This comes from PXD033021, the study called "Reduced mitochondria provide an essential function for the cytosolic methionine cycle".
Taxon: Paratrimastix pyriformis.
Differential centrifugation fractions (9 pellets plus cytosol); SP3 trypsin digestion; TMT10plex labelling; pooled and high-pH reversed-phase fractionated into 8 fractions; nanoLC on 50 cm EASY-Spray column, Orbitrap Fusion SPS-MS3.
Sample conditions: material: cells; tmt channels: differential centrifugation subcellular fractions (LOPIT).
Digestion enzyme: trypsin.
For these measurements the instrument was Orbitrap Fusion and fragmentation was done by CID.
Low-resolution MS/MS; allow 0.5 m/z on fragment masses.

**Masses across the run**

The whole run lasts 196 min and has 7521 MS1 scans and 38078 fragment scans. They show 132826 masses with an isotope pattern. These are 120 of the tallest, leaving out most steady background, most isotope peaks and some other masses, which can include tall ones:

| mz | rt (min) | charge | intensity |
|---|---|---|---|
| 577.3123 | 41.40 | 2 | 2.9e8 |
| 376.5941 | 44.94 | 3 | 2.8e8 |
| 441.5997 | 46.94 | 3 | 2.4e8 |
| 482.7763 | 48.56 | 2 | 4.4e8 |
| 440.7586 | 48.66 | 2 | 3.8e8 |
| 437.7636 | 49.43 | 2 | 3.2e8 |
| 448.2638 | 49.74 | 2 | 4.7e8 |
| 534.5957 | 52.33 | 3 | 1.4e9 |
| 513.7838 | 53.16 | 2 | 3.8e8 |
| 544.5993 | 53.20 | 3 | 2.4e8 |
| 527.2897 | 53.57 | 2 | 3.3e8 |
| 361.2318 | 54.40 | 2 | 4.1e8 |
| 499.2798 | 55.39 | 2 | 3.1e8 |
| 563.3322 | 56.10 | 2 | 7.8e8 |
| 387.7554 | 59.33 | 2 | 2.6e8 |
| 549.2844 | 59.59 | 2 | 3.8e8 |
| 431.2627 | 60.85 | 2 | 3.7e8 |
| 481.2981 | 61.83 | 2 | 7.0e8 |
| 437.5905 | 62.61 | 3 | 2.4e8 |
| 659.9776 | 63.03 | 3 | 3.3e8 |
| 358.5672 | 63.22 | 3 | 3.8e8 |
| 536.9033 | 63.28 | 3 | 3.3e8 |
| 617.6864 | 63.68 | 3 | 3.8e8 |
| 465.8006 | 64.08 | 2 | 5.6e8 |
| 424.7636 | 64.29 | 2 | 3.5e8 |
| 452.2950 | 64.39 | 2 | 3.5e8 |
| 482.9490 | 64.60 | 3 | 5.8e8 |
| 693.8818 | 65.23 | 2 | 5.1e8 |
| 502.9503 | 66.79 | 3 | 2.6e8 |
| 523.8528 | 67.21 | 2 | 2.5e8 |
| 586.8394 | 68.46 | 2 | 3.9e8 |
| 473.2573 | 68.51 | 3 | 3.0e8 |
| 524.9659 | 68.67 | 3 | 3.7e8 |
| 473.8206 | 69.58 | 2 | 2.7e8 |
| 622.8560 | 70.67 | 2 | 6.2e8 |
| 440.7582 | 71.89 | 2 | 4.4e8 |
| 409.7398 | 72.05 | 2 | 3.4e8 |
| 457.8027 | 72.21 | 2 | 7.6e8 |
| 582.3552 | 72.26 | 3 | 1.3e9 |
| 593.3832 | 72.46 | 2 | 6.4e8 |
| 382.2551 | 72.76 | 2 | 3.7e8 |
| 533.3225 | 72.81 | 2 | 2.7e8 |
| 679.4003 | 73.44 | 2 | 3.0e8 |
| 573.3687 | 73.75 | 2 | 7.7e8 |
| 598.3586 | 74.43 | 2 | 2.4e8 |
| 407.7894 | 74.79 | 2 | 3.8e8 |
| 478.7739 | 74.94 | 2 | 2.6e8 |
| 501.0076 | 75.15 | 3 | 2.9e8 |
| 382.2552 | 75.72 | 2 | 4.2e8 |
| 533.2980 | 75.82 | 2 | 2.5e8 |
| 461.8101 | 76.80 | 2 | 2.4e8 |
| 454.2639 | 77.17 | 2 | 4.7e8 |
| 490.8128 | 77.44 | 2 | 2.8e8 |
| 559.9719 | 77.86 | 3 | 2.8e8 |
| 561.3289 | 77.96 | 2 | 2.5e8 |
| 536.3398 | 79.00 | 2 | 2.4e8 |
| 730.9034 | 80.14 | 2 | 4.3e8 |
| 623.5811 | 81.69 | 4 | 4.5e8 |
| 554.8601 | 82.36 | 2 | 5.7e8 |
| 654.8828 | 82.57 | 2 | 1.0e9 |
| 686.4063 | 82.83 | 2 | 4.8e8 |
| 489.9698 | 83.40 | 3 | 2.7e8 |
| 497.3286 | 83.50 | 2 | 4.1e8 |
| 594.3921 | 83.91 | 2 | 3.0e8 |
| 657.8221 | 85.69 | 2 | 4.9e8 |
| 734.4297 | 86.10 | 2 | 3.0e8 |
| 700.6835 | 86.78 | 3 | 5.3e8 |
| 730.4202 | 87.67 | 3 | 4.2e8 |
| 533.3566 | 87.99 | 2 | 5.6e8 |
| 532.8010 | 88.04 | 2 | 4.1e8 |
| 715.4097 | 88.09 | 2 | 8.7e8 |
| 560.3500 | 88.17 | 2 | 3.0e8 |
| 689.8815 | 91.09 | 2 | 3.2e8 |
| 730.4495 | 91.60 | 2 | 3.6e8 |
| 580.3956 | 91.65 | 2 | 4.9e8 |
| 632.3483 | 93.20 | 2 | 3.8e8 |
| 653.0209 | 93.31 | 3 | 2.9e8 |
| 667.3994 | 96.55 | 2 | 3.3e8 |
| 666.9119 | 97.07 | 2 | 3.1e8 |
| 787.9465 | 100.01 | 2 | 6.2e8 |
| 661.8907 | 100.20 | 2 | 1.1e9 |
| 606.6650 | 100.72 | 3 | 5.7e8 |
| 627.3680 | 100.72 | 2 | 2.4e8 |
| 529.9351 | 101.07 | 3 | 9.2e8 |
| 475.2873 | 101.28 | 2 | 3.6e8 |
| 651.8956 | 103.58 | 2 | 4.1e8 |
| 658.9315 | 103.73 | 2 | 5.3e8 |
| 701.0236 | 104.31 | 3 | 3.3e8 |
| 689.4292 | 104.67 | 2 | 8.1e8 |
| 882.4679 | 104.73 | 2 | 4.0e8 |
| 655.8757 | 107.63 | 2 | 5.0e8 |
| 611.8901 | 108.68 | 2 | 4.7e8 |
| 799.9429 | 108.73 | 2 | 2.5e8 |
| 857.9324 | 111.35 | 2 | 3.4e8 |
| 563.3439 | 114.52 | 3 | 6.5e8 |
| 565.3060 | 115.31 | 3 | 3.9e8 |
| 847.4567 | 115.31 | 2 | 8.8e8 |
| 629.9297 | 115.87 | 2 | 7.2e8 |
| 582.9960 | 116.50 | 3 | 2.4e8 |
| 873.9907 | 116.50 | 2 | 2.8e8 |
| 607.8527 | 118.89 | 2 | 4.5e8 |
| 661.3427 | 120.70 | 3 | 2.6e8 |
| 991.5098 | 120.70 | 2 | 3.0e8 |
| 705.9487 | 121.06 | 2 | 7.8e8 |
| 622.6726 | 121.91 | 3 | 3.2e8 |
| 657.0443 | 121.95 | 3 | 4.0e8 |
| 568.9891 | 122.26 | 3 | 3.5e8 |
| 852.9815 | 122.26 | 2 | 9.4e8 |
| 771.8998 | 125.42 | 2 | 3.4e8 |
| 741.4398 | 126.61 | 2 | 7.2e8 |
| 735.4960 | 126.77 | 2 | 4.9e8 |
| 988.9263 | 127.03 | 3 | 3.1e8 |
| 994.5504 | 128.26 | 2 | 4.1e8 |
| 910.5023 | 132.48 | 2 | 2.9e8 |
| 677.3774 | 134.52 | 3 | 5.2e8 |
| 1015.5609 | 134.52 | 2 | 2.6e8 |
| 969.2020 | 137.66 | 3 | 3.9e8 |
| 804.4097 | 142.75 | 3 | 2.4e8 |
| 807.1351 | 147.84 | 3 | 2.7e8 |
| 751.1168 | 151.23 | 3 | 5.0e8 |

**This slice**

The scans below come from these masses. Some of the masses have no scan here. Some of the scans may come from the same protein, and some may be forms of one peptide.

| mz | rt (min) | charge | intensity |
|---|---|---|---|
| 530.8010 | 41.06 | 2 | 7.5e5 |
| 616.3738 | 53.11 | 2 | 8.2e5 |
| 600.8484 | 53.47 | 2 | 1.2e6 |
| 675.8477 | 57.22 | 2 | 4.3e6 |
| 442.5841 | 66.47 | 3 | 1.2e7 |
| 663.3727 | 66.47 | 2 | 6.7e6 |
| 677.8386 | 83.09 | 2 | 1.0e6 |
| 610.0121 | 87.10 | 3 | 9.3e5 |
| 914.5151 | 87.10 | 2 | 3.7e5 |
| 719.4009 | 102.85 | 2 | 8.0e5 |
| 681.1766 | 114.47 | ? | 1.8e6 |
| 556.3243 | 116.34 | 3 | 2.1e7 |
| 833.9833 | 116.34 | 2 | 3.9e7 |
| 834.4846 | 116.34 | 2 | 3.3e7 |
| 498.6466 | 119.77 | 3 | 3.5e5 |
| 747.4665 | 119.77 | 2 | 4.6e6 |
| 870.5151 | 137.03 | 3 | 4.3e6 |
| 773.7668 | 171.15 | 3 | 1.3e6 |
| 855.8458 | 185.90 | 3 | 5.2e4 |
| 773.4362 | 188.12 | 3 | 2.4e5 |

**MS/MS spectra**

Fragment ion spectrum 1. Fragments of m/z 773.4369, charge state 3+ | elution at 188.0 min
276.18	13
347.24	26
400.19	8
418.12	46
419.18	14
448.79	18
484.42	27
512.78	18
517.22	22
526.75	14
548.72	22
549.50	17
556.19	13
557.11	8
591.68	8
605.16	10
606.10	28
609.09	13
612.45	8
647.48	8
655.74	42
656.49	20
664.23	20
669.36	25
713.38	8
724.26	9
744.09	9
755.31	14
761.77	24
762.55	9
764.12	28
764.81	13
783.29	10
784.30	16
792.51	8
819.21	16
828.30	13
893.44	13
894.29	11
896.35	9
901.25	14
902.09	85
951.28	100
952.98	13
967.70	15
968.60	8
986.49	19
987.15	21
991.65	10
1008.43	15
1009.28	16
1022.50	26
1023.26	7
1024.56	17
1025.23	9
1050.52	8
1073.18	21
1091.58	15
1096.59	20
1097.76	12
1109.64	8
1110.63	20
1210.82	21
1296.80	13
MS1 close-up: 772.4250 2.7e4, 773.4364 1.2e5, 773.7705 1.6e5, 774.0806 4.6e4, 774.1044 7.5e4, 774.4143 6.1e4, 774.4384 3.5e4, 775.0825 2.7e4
Explained peaks:
- 276.18: y2
- 347.24: y3
- 418.12: y4
- 517.22: y5
- 664.23: y6
- 792.51: y7
- 893.44: y8
- 1008.43: y9
- 556.19: b3
- 669.36: b4
- 1096.59: b8
- 655.74: b10(2+)
- 713.38: b11(2+)
- 764.12: b12(2+)
- 951.28: b15(2+)
- 986.49: b16(2+)
- 1022.50: b17(2+)
- 400.19: y4-18
- 419.18: y4+i
- 1097.76: b8+i
Top candidate: [TMT6plex]-NVLINLAEITDTQFVAATR, probability 99%
Protein: Formimidoyltransferase-cyclodeaminase (PAPYR_10839, A0ABQ8U6W1)

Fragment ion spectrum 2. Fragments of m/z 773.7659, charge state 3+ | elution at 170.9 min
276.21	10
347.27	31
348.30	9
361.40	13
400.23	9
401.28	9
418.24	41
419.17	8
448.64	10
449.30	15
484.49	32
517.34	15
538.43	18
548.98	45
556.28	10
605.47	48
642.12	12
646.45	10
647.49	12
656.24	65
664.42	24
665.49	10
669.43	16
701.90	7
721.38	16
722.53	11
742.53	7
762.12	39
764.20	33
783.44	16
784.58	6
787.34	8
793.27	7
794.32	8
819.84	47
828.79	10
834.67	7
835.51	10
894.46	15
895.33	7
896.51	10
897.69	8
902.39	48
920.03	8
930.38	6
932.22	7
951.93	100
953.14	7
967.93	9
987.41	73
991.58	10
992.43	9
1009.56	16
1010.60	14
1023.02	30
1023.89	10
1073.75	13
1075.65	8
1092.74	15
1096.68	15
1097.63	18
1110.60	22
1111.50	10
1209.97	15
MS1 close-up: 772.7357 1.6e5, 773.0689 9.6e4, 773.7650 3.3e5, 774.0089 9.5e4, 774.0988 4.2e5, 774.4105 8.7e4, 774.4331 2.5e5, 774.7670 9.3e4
Relative to scan 1, the neutral mass is about 0.99 Da heavier. Shared peaks include that scan's b8, b10(2+), b12(2+), y2, y3, y4, y5 and y6.
Explained peaks:
- 276.21: y2
- 347.27: y3
- 418.24: y4
- 517.34: y5
- 664.42: y6
- 894.46: y8
- 1009.56: y9
- 1110.60: y10
- 669.43: b4
- 783.44: b5
- 896.51: b6
- 484.49: b7(2+)
- 1096.68: b8
- 548.98: b8(2+)
- 605.47: b9(2+)
- 656.24: b10(2+)
- 764.20: b12(2+)
- 828.79: b13(2+)
- 902.39: b14(2+)
- 951.93: b15(2+)
- 987.41: b16(2+)
- 1023.02: b17(2+)
- 400.23: y4-18
- 538.43: b3-18
- 419.17: y4+i
- 665.49: y6+i
- 784.58: b5+i
- 895.33: y8+i
- 1111.50: y10+i
Top candidate: [TMT6plex]-NVLINLAEITDTQ[Deamidated]FVAATR, probability 98%
Protein: Formimidoyltransferase-cyclodeaminase (PAPYR_10839, A0ABQ8U6W1)

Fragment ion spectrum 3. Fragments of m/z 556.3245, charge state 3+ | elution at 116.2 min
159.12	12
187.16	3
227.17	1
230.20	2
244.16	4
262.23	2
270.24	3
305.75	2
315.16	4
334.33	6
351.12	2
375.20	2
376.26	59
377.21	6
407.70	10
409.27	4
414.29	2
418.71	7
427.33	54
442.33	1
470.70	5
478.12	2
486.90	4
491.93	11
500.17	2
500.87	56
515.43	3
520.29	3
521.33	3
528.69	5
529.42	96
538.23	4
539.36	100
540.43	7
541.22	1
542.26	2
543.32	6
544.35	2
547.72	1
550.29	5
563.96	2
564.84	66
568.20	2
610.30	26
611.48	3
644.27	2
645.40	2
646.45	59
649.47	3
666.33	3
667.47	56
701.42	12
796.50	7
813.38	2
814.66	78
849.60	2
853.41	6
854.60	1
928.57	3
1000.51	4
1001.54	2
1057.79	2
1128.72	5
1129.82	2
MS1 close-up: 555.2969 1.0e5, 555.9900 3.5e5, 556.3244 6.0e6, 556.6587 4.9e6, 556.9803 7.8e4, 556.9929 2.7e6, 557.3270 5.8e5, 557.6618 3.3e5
Explained peaks:
- 376.26: y1
- 539.36: y2
- 270.24: y2(2+)
- 610.30: y3
- 667.47: y4
- 334.33: y4(2+)
- 853.41: y5
- 427.33: y5(2+)
- 543.32: b3
- 644.27: b4
- 701.42: b5
- 814.66: b6
- 407.70: b6(2+)
- 1000.51: b7
- 500.87: b7(2+)
- 529.42: b8(2+)
- 1128.72: b9
- 564.84: b9(2+)
- 646.45: b10(2+)
- 649.47: y4-18
- 796.50: b6-18
- 491.93: b7-18(2+)
- 520.29: b8-18(2+)
- 515.43: a3
- 159.12: immonium W
- 377.21: y1+i
- 540.43: y2+i
- 544.35: b3+i
- 611.48: y3+i
- 854.60: y5+i
- 1001.54: b7+i
- 1129.82: b9+i
Top candidate: [TMT6plex]-ALETGIWGAYK[TMT6plex], probability 99%
Protein: Formimidoyltransferase-cyclodeaminase (PAPYR_10839, A0ABQ8U6W1)

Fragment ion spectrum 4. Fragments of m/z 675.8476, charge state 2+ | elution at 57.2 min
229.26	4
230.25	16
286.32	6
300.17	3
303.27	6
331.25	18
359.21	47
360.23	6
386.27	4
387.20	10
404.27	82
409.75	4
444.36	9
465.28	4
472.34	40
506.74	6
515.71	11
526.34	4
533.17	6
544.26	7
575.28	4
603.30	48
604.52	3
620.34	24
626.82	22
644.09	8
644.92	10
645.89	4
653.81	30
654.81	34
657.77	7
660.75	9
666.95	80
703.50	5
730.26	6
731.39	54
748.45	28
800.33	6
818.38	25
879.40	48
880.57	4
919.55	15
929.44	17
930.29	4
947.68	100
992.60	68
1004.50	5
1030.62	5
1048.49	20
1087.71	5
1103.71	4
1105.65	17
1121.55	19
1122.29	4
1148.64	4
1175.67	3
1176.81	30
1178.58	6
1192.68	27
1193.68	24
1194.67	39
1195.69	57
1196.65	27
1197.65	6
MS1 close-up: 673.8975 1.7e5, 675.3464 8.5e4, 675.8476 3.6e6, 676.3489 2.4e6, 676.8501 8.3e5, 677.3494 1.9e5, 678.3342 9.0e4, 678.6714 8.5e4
Explained peaks:
- 303.27: y3
- 404.27: y4
- 533.17: y5
- 620.34: y6
- 748.45: y7
- 879.40: y8
- 992.60: y9
- 359.21: b1
- 472.34: b2
- 603.30: b3
- 731.39: b4
- 818.38: b5
- 947.68: b6
- 1048.49: b7
- 1105.65: b8
- 1176.81: b9
- 229.26: y2-17
- 286.32: y3-17
- 386.27: y4-18
- 387.20: y4-17
- 730.26: y7-18
- 800.33: b5-18
- 929.44: b6-18
- 1030.62: b7-18
- 1087.71: b8-18
- 331.25: a1
- 444.36: a2
- 575.28: a3
- 703.50: a4
- 919.55: a6
- 1148.64: a9
- 666.95: prec-18(2+)
- 360.23: b1+i
- 880.57: y8+i
- 930.29: b6-18+i
Top candidate: [TMT6plex]-ELMQSETGAR, probability 99%
Protein: TRAF-type domain-containing protein (PAPYR_12042, A0ABQ8U582)

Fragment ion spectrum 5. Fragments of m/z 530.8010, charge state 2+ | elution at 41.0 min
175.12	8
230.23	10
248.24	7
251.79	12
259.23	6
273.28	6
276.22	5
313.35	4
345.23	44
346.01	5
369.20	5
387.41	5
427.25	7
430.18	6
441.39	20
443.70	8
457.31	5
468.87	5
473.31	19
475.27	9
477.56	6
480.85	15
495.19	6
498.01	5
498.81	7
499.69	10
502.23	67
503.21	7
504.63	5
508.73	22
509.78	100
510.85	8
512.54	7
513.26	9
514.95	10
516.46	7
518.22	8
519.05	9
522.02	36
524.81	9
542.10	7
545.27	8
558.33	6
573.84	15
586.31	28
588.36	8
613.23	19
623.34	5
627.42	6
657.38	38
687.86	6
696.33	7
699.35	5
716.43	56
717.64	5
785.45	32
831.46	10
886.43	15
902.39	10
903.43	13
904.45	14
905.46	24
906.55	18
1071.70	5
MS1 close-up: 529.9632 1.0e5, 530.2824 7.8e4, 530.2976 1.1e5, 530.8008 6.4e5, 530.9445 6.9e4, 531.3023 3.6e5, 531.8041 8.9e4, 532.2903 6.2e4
Explained peaks:
- 175.12: y1
- 276.22: y2
- 475.27: y4
- 588.36: y5
- 716.43: y6
- 345.23: b1
- 473.31: b2
- 586.31: b3
- 657.38: b4
- 785.45: b5
- 886.43: b6
- 259.23: y2-17
- 457.31: y4-18
- 699.35: y6-17
- 558.33: a3
- 522.02: prec-18(2+)
Top candidate: [TMT6plex]-DQLAQTR, probability 90%
Protein: TRAF-type domain-containing protein (PAPYR_12042, A0ABQ8U582)

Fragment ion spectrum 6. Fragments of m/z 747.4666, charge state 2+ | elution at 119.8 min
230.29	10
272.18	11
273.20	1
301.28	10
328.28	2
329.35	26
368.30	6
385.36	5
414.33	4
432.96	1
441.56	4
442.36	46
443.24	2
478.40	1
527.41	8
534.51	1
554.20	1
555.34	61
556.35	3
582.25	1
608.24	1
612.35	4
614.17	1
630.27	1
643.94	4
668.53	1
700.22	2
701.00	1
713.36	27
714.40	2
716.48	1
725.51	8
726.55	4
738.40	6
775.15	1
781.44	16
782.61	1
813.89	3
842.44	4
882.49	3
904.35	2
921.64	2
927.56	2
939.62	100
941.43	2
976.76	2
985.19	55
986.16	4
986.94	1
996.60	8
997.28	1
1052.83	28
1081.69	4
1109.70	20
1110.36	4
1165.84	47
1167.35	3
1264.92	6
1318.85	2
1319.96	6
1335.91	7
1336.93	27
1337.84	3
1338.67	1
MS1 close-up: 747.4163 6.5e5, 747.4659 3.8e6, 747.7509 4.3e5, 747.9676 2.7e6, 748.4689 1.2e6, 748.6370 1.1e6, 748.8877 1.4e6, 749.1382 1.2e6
Explained peaks:
- 385.36: y3
- 612.35: y6
- 713.36: y7
- 842.44: y8
- 1052.83: y10
- 1165.84: y11
- 329.35: b1
- 442.36: b2
- 781.44: b5
- 882.49: b6
- 996.60: b8
- 1109.70: b9
- 1319.96: b11
- 368.30: y3-17
- 301.28: a1
- 414.33: a2
- 527.41: a3
- 1081.69: a9
- 555.34: y5 or b3
- 939.62: y9 or b7
- 443.24: b2+i
- 714.40: y7+i
- 782.61: b5+i
Top candidate: [TMT6plex]-VLLPETGGIPIR, probability 99%
Protein: Chaperonin 10 (PAPYR_1229, A0ABQ8USF9)

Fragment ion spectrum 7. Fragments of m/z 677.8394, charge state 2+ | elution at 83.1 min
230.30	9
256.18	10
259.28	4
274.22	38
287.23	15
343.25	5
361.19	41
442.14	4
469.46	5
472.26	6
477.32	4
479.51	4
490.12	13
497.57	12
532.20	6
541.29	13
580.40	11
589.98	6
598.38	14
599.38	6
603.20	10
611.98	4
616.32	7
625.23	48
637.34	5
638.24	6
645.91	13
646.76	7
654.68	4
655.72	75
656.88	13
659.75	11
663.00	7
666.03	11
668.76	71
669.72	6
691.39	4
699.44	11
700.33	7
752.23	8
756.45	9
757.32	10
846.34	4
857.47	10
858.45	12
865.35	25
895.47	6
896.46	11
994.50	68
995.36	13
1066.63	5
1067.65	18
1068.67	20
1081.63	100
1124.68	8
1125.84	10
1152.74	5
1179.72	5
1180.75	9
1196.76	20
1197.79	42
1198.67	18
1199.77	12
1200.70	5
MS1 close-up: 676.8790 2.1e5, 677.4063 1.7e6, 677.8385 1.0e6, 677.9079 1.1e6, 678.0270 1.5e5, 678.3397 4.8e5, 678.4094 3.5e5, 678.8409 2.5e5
Explained peaks:
- 274.22: y3
- 361.19: y4
- 490.12: y5
- 603.20: y6
- 752.23: b5
- 865.35: b6
- 994.50: b7
- 1081.63: b8
- 256.18: y3-18
- 343.25: y4-18
- 472.26: y5-18
- 668.76: prec-18(2+)
- 995.36: b7+i
Top candidate: [TMT6plex]-NSYSALESPAS, probability 65%; alternatively another sequence or form, probability 35%
Protein: Tenascin (PAPYR_3542, A0ABQ8UTV5), if the peptide is right

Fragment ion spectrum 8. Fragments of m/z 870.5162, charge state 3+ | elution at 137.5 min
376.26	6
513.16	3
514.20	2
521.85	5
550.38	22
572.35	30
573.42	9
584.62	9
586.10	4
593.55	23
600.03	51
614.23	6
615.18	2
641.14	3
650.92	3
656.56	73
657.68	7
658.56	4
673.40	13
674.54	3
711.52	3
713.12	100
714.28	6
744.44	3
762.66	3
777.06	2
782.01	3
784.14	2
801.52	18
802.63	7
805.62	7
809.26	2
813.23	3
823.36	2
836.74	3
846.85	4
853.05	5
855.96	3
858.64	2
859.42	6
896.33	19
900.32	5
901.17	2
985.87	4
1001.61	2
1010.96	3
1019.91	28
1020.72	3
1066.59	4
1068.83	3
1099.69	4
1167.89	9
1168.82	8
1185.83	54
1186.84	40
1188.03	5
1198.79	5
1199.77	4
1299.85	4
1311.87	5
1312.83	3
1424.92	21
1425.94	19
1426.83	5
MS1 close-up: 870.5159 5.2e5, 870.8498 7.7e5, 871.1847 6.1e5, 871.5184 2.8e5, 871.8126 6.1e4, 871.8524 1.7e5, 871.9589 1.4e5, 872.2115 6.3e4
Explained peaks:
- 376.26: y1
- 572.35: y3
- 673.40: y4
- 1001.61: y7
- 1185.83: y9
- 593.55: y9(2+)
- 813.23: y14(2+)
- 744.44: b5
- 1099.69: b10
- 550.38: b10(2+)
- 1198.79: b11
- 600.03: b11(2+)
- 1311.87: b12
- 656.56: b12(2+)
- 1424.92: b13
- 713.12: b13(2+)
- 1019.91: b19(2+)
- 1167.89: y9-18
- 801.52: y5 or b6
- 896.33: b17-18(2+) or y16-18(2+)
- 573.42: y3+i
- 674.54: y4+i
- 1168.82: y9-18+i
- 1186.84: y9+i
- 1199.77: b11+i
- 1312.83: b12+i
- 1425.94: b13+i
Top candidate: [TMT6plex]-QADVTGALGGVLIPSTVQTPVK[TMT6plex], probability 99%
Protein: Chaperonin 10 (PAPYR_1229, A0ABQ8USF9)

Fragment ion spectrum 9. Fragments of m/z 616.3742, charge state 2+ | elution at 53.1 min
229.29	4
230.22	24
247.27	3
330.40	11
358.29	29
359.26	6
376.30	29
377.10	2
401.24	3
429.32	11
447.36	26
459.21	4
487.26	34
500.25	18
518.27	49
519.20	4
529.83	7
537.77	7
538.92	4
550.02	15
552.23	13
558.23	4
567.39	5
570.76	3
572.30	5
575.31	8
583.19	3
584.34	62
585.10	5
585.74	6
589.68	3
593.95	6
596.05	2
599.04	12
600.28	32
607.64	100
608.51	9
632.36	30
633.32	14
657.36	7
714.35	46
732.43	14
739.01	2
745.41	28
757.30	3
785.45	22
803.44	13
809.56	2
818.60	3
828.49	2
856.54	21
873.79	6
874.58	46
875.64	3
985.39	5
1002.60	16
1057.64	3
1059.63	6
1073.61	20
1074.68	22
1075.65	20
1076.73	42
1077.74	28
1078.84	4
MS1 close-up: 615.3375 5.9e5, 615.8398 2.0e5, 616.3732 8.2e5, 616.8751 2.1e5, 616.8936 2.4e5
Explained peaks:
- 376.30: y1
- 447.36: y2
- 575.31: y3
- 632.36: y4
- 745.41: y5
- 874.58: y6
- 358.29: b1
- 487.26: b2
- 600.28: b3
- 657.36: b4
- 785.45: b5
- 856.54: b6
- 429.32: y2-18
- 459.21: a2
- 572.30: a3
- 828.49: a6
- 607.64: prec-18(2+)
- 633.32: y4+i
- 875.64: y6+i
Top candidate: [TMT6plex]-QELGQAK[TMT6plex], probability 99%
Protein: TRAF-type domain-containing protein (PAPYR_12042, A0ABQ8U582)

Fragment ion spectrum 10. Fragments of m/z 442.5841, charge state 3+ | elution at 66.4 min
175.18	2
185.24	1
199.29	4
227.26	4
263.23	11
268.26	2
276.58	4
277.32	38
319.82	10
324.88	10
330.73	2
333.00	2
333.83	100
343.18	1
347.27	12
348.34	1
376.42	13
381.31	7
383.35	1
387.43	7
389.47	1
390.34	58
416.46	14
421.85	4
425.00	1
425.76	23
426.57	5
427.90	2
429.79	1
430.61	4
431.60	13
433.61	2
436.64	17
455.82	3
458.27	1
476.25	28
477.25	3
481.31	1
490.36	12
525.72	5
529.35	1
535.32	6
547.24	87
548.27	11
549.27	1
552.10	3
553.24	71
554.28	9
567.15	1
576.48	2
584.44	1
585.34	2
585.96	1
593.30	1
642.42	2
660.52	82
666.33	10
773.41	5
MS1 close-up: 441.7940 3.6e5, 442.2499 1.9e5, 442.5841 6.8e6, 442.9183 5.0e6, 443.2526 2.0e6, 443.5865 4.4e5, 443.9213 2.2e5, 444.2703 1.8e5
Explained peaks:
- 347.27: y3
- 476.25: y4
- 547.24: y5
- 660.52: y6
- 330.73: y6(2+)
- 773.41: y7
- 387.43: y7(2+)
- 455.82: y8(2+)
- 553.24: b3
- 277.32: b3(2+)
- 666.33: b4
- 333.83: b4(2+)
- 390.34: b5(2+)
- 425.76: b6(2+)
- 490.36: b7(2+)
- 525.72: b8(2+)
- 576.48: b9(2+)
- 535.32: b3-18
- 381.31: b5-18(2+)
- 436.64: prec-18(3+)
- 477.25: y4+i
- 548.27: y5+i
- 554.28: b3+i
Top candidate: [TMT6plex]-ADHLLAEATR, probability 99%
Protein: Formimidoyltransferase-cyclodeaminase (PAPYR_10839, A0ABQ8U6W1)

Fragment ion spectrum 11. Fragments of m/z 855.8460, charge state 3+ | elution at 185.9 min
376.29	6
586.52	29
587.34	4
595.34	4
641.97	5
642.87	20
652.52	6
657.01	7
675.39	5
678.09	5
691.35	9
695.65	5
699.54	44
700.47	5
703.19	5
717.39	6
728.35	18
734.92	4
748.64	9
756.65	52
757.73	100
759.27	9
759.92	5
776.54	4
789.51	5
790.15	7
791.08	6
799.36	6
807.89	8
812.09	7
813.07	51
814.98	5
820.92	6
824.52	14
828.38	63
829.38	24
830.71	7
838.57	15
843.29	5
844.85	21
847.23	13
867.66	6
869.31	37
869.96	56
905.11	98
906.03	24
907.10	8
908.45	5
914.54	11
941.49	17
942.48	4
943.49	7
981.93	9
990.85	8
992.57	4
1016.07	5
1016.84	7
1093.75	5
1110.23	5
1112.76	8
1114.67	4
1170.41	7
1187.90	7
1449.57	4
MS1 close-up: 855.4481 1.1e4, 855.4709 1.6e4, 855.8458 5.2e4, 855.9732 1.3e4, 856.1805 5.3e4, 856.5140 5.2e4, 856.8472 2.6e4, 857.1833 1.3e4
Explained peaks:
- 757.73: y7
- 828.38: y8
- 941.49: y9
- 847.23: y17(2+)
- 1114.67: b8
- 586.52: b9(2+)
- 642.87: b10(2+)
- 699.54: b11(2+)
- 728.35: b12(2+)
- 756.65: b13(2+)
- 813.07: b14(2+)
- 869.96: b15(2+)
- 905.11: b16(2+)
- 829.38: y8+i
- 942.48: y9+i
Top candidate: [TMT6plex]-VTQVDTLQGLLGGLLAPSLITAR, probability 90%
Protein: Uncharacterized protein (PAPYR_2011, A0ABQ8UQK2)

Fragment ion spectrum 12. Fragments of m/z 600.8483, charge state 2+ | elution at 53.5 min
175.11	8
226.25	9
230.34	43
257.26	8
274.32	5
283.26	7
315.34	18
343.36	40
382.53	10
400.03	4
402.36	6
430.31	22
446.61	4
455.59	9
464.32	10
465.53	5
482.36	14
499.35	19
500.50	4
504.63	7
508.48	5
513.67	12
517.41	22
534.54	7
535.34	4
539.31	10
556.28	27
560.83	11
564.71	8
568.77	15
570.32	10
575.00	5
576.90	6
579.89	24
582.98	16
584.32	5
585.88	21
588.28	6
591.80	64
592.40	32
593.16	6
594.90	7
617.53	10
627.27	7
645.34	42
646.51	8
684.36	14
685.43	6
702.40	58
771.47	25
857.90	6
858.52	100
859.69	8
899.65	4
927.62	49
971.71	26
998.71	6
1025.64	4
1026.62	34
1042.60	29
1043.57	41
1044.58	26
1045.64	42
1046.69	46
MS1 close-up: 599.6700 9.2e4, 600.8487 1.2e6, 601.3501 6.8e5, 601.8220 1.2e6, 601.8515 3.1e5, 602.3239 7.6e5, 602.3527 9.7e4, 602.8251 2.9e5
Explained peaks:
- 175.11: y1
- 274.32: y2
- 556.28: y5
- 684.36: y6
- 771.47: y7
- 858.52: y8
- 343.36: b1
- 430.31: b2
- 517.41: b3
- 645.34: b4
- 702.40: b5
- 927.62: b7
- 1026.62: b8
- 257.26: y2-17
- 482.36: y4-17
- 539.31: y5-17
- 315.34: a1
- 899.65: a7
- 998.71: a8
- 499.35: y4 or b3-18
- 591.80: prec-18(2+)
- 646.51: b4+i
- 859.69: y8+i
Top candidate: [TMT6plex]-LSSQGPQVR, probability 99%
Protein: BRCT domain-containing protein (PAPYR_6099, A0ABQ8UHK0)

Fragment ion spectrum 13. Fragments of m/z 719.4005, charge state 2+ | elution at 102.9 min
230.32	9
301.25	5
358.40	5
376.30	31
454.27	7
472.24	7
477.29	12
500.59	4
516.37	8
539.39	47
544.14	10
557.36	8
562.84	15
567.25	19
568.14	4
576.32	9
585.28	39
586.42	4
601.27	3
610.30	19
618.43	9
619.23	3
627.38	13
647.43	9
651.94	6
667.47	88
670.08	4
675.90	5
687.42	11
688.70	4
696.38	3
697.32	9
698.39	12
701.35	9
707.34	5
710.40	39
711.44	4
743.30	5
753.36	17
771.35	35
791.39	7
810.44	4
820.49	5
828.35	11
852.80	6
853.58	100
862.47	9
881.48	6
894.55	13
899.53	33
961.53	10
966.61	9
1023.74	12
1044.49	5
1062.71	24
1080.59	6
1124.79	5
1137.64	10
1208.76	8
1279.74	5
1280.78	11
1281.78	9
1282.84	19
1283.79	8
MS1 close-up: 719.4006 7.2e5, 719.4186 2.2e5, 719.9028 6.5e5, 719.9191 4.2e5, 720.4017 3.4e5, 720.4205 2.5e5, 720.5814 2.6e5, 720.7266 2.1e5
Relative to scan 3, this peptide measures about 229.17 Da lighter. Shared peaks include scan 3's y1, y2, y3, y4 and y5. Moved by the same mass: that scan's b5 to 472.24, b6 to 585.28, b7 to 771.35, b9 to 899.53.
Explained peaks:
- 376.30: y1
- 539.39: y2
- 610.30: y3
- 667.47: y4
- 853.58: y5
- 966.61: y6
- 1023.74: y7
- 1124.79: y8
- 562.84: y8(2+)
- 627.38: y9(2+)
- 472.24: b5
- 585.28: b6
- 771.35: b7
- 828.35: b8
- 899.53: b9
- 1062.71: b10
- 358.40: y1-18
- 618.43: y9-18(2+)
- 454.27: b5-18
- 567.25: b6-18
- 753.36: b7-18
- 810.44: b8-18
- 881.48: b9-18
- 1044.49: b10-18
- 557.36: a6
- 710.40: prec-18(2+)
- 568.14: b6-18+i
- 586.42: b6+i
Top candidate: ALETGIWGAYK[TMT6plex], probability 99%
Protein: Formimidoyltransferase-cyclodeaminase (PAPYR_10839, A0ABQ8U6W1)

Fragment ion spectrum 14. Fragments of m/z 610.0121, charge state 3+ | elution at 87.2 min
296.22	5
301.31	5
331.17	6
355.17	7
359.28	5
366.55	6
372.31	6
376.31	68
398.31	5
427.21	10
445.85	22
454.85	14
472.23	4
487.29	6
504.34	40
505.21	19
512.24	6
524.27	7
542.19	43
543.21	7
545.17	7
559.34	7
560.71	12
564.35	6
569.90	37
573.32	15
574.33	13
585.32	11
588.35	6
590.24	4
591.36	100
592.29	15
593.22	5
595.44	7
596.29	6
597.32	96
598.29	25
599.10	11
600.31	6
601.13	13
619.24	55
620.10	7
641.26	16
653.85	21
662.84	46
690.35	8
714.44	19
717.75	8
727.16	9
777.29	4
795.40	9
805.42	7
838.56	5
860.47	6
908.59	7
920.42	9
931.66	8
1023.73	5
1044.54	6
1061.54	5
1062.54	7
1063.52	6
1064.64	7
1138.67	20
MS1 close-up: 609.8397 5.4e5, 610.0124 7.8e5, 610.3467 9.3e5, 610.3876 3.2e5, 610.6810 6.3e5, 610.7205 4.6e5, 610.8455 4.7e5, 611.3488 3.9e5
Explained peaks:
- 376.31: y1
- 504.34: y2
- 591.36: y3
- 296.22: y3(2+)
- 690.35: y4
- 805.42: y5
- 920.42: y6
- 301.31: b1
- 372.31: b2
- 597.32: b5
- 795.40: b7
- 398.31: b7(2+)
- 908.59: b8
- 454.85: b8(2+)
- 1138.67: b10
- 569.90: b10(2+)
- 619.24: b11(2+)
- 662.84: b12(2+)
- 727.16: b13(2+)
- 359.28: y1-17
- 487.29: y2-17
- 573.32: y3-18
- 445.85: b8-18(2+)
- 560.71: b10-18(2+)
- 653.85: b12-18(2+)
- 592.29: y3+i
- 598.29: b5+i
Top candidate: [TMT6plex]-AAGPAPTLDDVSQK[TMT6plex], probability 99%
Protein: Vacuolar protein sorting-associated protein 60.1 (PAPYR_13453, A0ABQ8U0C0)

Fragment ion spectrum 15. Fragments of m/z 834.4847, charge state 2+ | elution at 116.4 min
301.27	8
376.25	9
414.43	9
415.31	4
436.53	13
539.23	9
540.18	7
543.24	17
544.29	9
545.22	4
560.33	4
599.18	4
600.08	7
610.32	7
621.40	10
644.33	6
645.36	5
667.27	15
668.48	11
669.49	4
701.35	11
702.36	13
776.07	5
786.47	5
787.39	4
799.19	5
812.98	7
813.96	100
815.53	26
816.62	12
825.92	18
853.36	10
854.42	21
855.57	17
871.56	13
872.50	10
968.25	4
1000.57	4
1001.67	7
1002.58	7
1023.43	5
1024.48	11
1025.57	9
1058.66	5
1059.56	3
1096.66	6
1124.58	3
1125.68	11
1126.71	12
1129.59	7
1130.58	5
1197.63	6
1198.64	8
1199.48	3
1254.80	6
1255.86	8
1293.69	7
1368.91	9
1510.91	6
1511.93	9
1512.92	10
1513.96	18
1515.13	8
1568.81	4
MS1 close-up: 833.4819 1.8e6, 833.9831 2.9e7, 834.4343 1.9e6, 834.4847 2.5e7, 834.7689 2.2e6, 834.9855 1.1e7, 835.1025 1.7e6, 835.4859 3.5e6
Explained peaks:
- 376.25: y1
- 539.23: y2
- 610.32: y3
- 667.27: y4
- 853.36: y5
- 1023.43: y7
- 1124.58: y8
- 301.27: b1
- 543.24: b3
- 644.33: b4
- 701.35: b5
- 1000.57: b7
- 786.47: a6
- 825.92: prec-17(2+)
Top candidate: [TMT6plex]-ALETGIWGAYK[TMT6plex] with an M+1 precursor, probability 99%
Protein: Formimidoyltransferase-cyclodeaminase (PAPYR_10839, A0ABQ8U6W1)

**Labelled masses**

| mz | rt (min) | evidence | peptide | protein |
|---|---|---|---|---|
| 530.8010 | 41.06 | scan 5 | [TMT6plex]-DQLAQTR | TRAF-type domain-containing protein (A0ABQ8U582) |
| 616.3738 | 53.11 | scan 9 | [TMT6plex]-QELGQAK[TMT6plex] | TRAF-type domain-containing protein (A0ABQ8U582) |
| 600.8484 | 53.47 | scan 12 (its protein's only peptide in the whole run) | [TMT6plex]-LSSQGPQVR | BRCT domain-containing protein (A0ABQ8UHK0) (rests on one peptide) |
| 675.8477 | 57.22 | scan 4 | [TMT6plex]-ELMQSETGAR | TRAF-type domain-containing protein (A0ABQ8U582) |
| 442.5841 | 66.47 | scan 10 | [TMT6plex]-ADHLLAEATR | Formimidoyltransferase-cyclodeaminase (A0ABQ8U6W1) |
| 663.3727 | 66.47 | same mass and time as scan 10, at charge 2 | [TMT6plex]-ADHLLAEATR | Formimidoyltransferase-cyclodeaminase (A0ABQ8U6W1) |
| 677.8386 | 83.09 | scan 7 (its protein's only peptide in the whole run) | [TMT6plex]-NSYSALESPAS (uncertain) | Tenascin (A0ABQ8UTV5), if the peptide is right (rests on one peptide) |
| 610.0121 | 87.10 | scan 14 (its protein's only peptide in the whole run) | [TMT6plex]-AAGPAPTLDDVSQK[TMT6plex] | Vacuolar protein sorting-associated protein 60.1 (A0ABQ8U0C0) (rests on one peptide) |
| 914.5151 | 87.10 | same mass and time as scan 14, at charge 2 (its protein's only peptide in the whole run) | [TMT6plex]-AAGPAPTLDDVSQK[TMT6plex] | Vacuolar protein sorting-associated protein 60.1 (A0ABQ8U0C0) (rests on one peptide) |
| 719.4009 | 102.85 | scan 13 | ALETGIWGAYK[TMT6plex] | Formimidoyltransferase-cyclodeaminase (A0ABQ8U6W1) |
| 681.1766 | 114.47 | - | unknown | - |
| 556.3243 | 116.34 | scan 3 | [TMT6plex]-ALETGIWGAYK[TMT6plex] | Formimidoyltransferase-cyclodeaminase (A0ABQ8U6W1) |
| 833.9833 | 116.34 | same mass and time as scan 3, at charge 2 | [TMT6plex]-ALETGIWGAYK[TMT6plex] | Formimidoyltransferase-cyclodeaminase (A0ABQ8U6W1) |
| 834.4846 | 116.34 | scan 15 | [TMT6plex]-ALETGIWGAYK[TMT6plex] with an M+1 precursor | Formimidoyltransferase-cyclodeaminase (A0ABQ8U6W1) |
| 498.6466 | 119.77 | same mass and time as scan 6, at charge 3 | [TMT6plex]-VLLPETGGIPIR | Chaperonin 10 (A0ABQ8USF9) |
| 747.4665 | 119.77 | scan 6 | [TMT6plex]-VLLPETGGIPIR | Chaperonin 10 (A0ABQ8USF9) |
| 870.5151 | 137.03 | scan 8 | [TMT6plex]-QADVTGALGGVLIPSTVQTPVK[TMT6plex] | Chaperonin 10 (A0ABQ8USF9) |
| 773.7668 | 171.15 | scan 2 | [TMT6plex]-NVLINLAEITDTQ[Deamidated]FVAATR | Formimidoyltransferase-cyclodeaminase (A0ABQ8U6W1) |
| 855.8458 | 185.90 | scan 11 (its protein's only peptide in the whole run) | [TMT6plex]-VTQVDTLQGLLGGLLAPSLITAR | Uncharacterized protein (A0ABQ8UQK2) (rests on one peptide) |
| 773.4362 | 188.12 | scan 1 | [TMT6plex]-NVLINLAEITDTQFVAATR | Formimidoyltransferase-cyclodeaminase (A0ABQ8U6W1) |

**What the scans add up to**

- Scans 1, 2, 3, 10, 13 and 15: 3 peptides of Formimidoyltransferase-cyclodeaminase (PAPYR_10839, A0ABQ8U6W1). These scans cover residues 478-507 and 510-519 of its 540 residues.
- Scans 4, 5 and 9: 3 peptides of TRAF-type domain-containing protein (PAPYR_12042, A0ABQ8U582). These scans cover residues 305-314, 409-415 and 465-471 of its 700 residues.
- Scans 6 and 8: 2 peptides of Chaperonin 10 (PAPYR_1229, A0ABQ8USF9). These scans cover residues 16-37 and 66-77 of its 96 residues.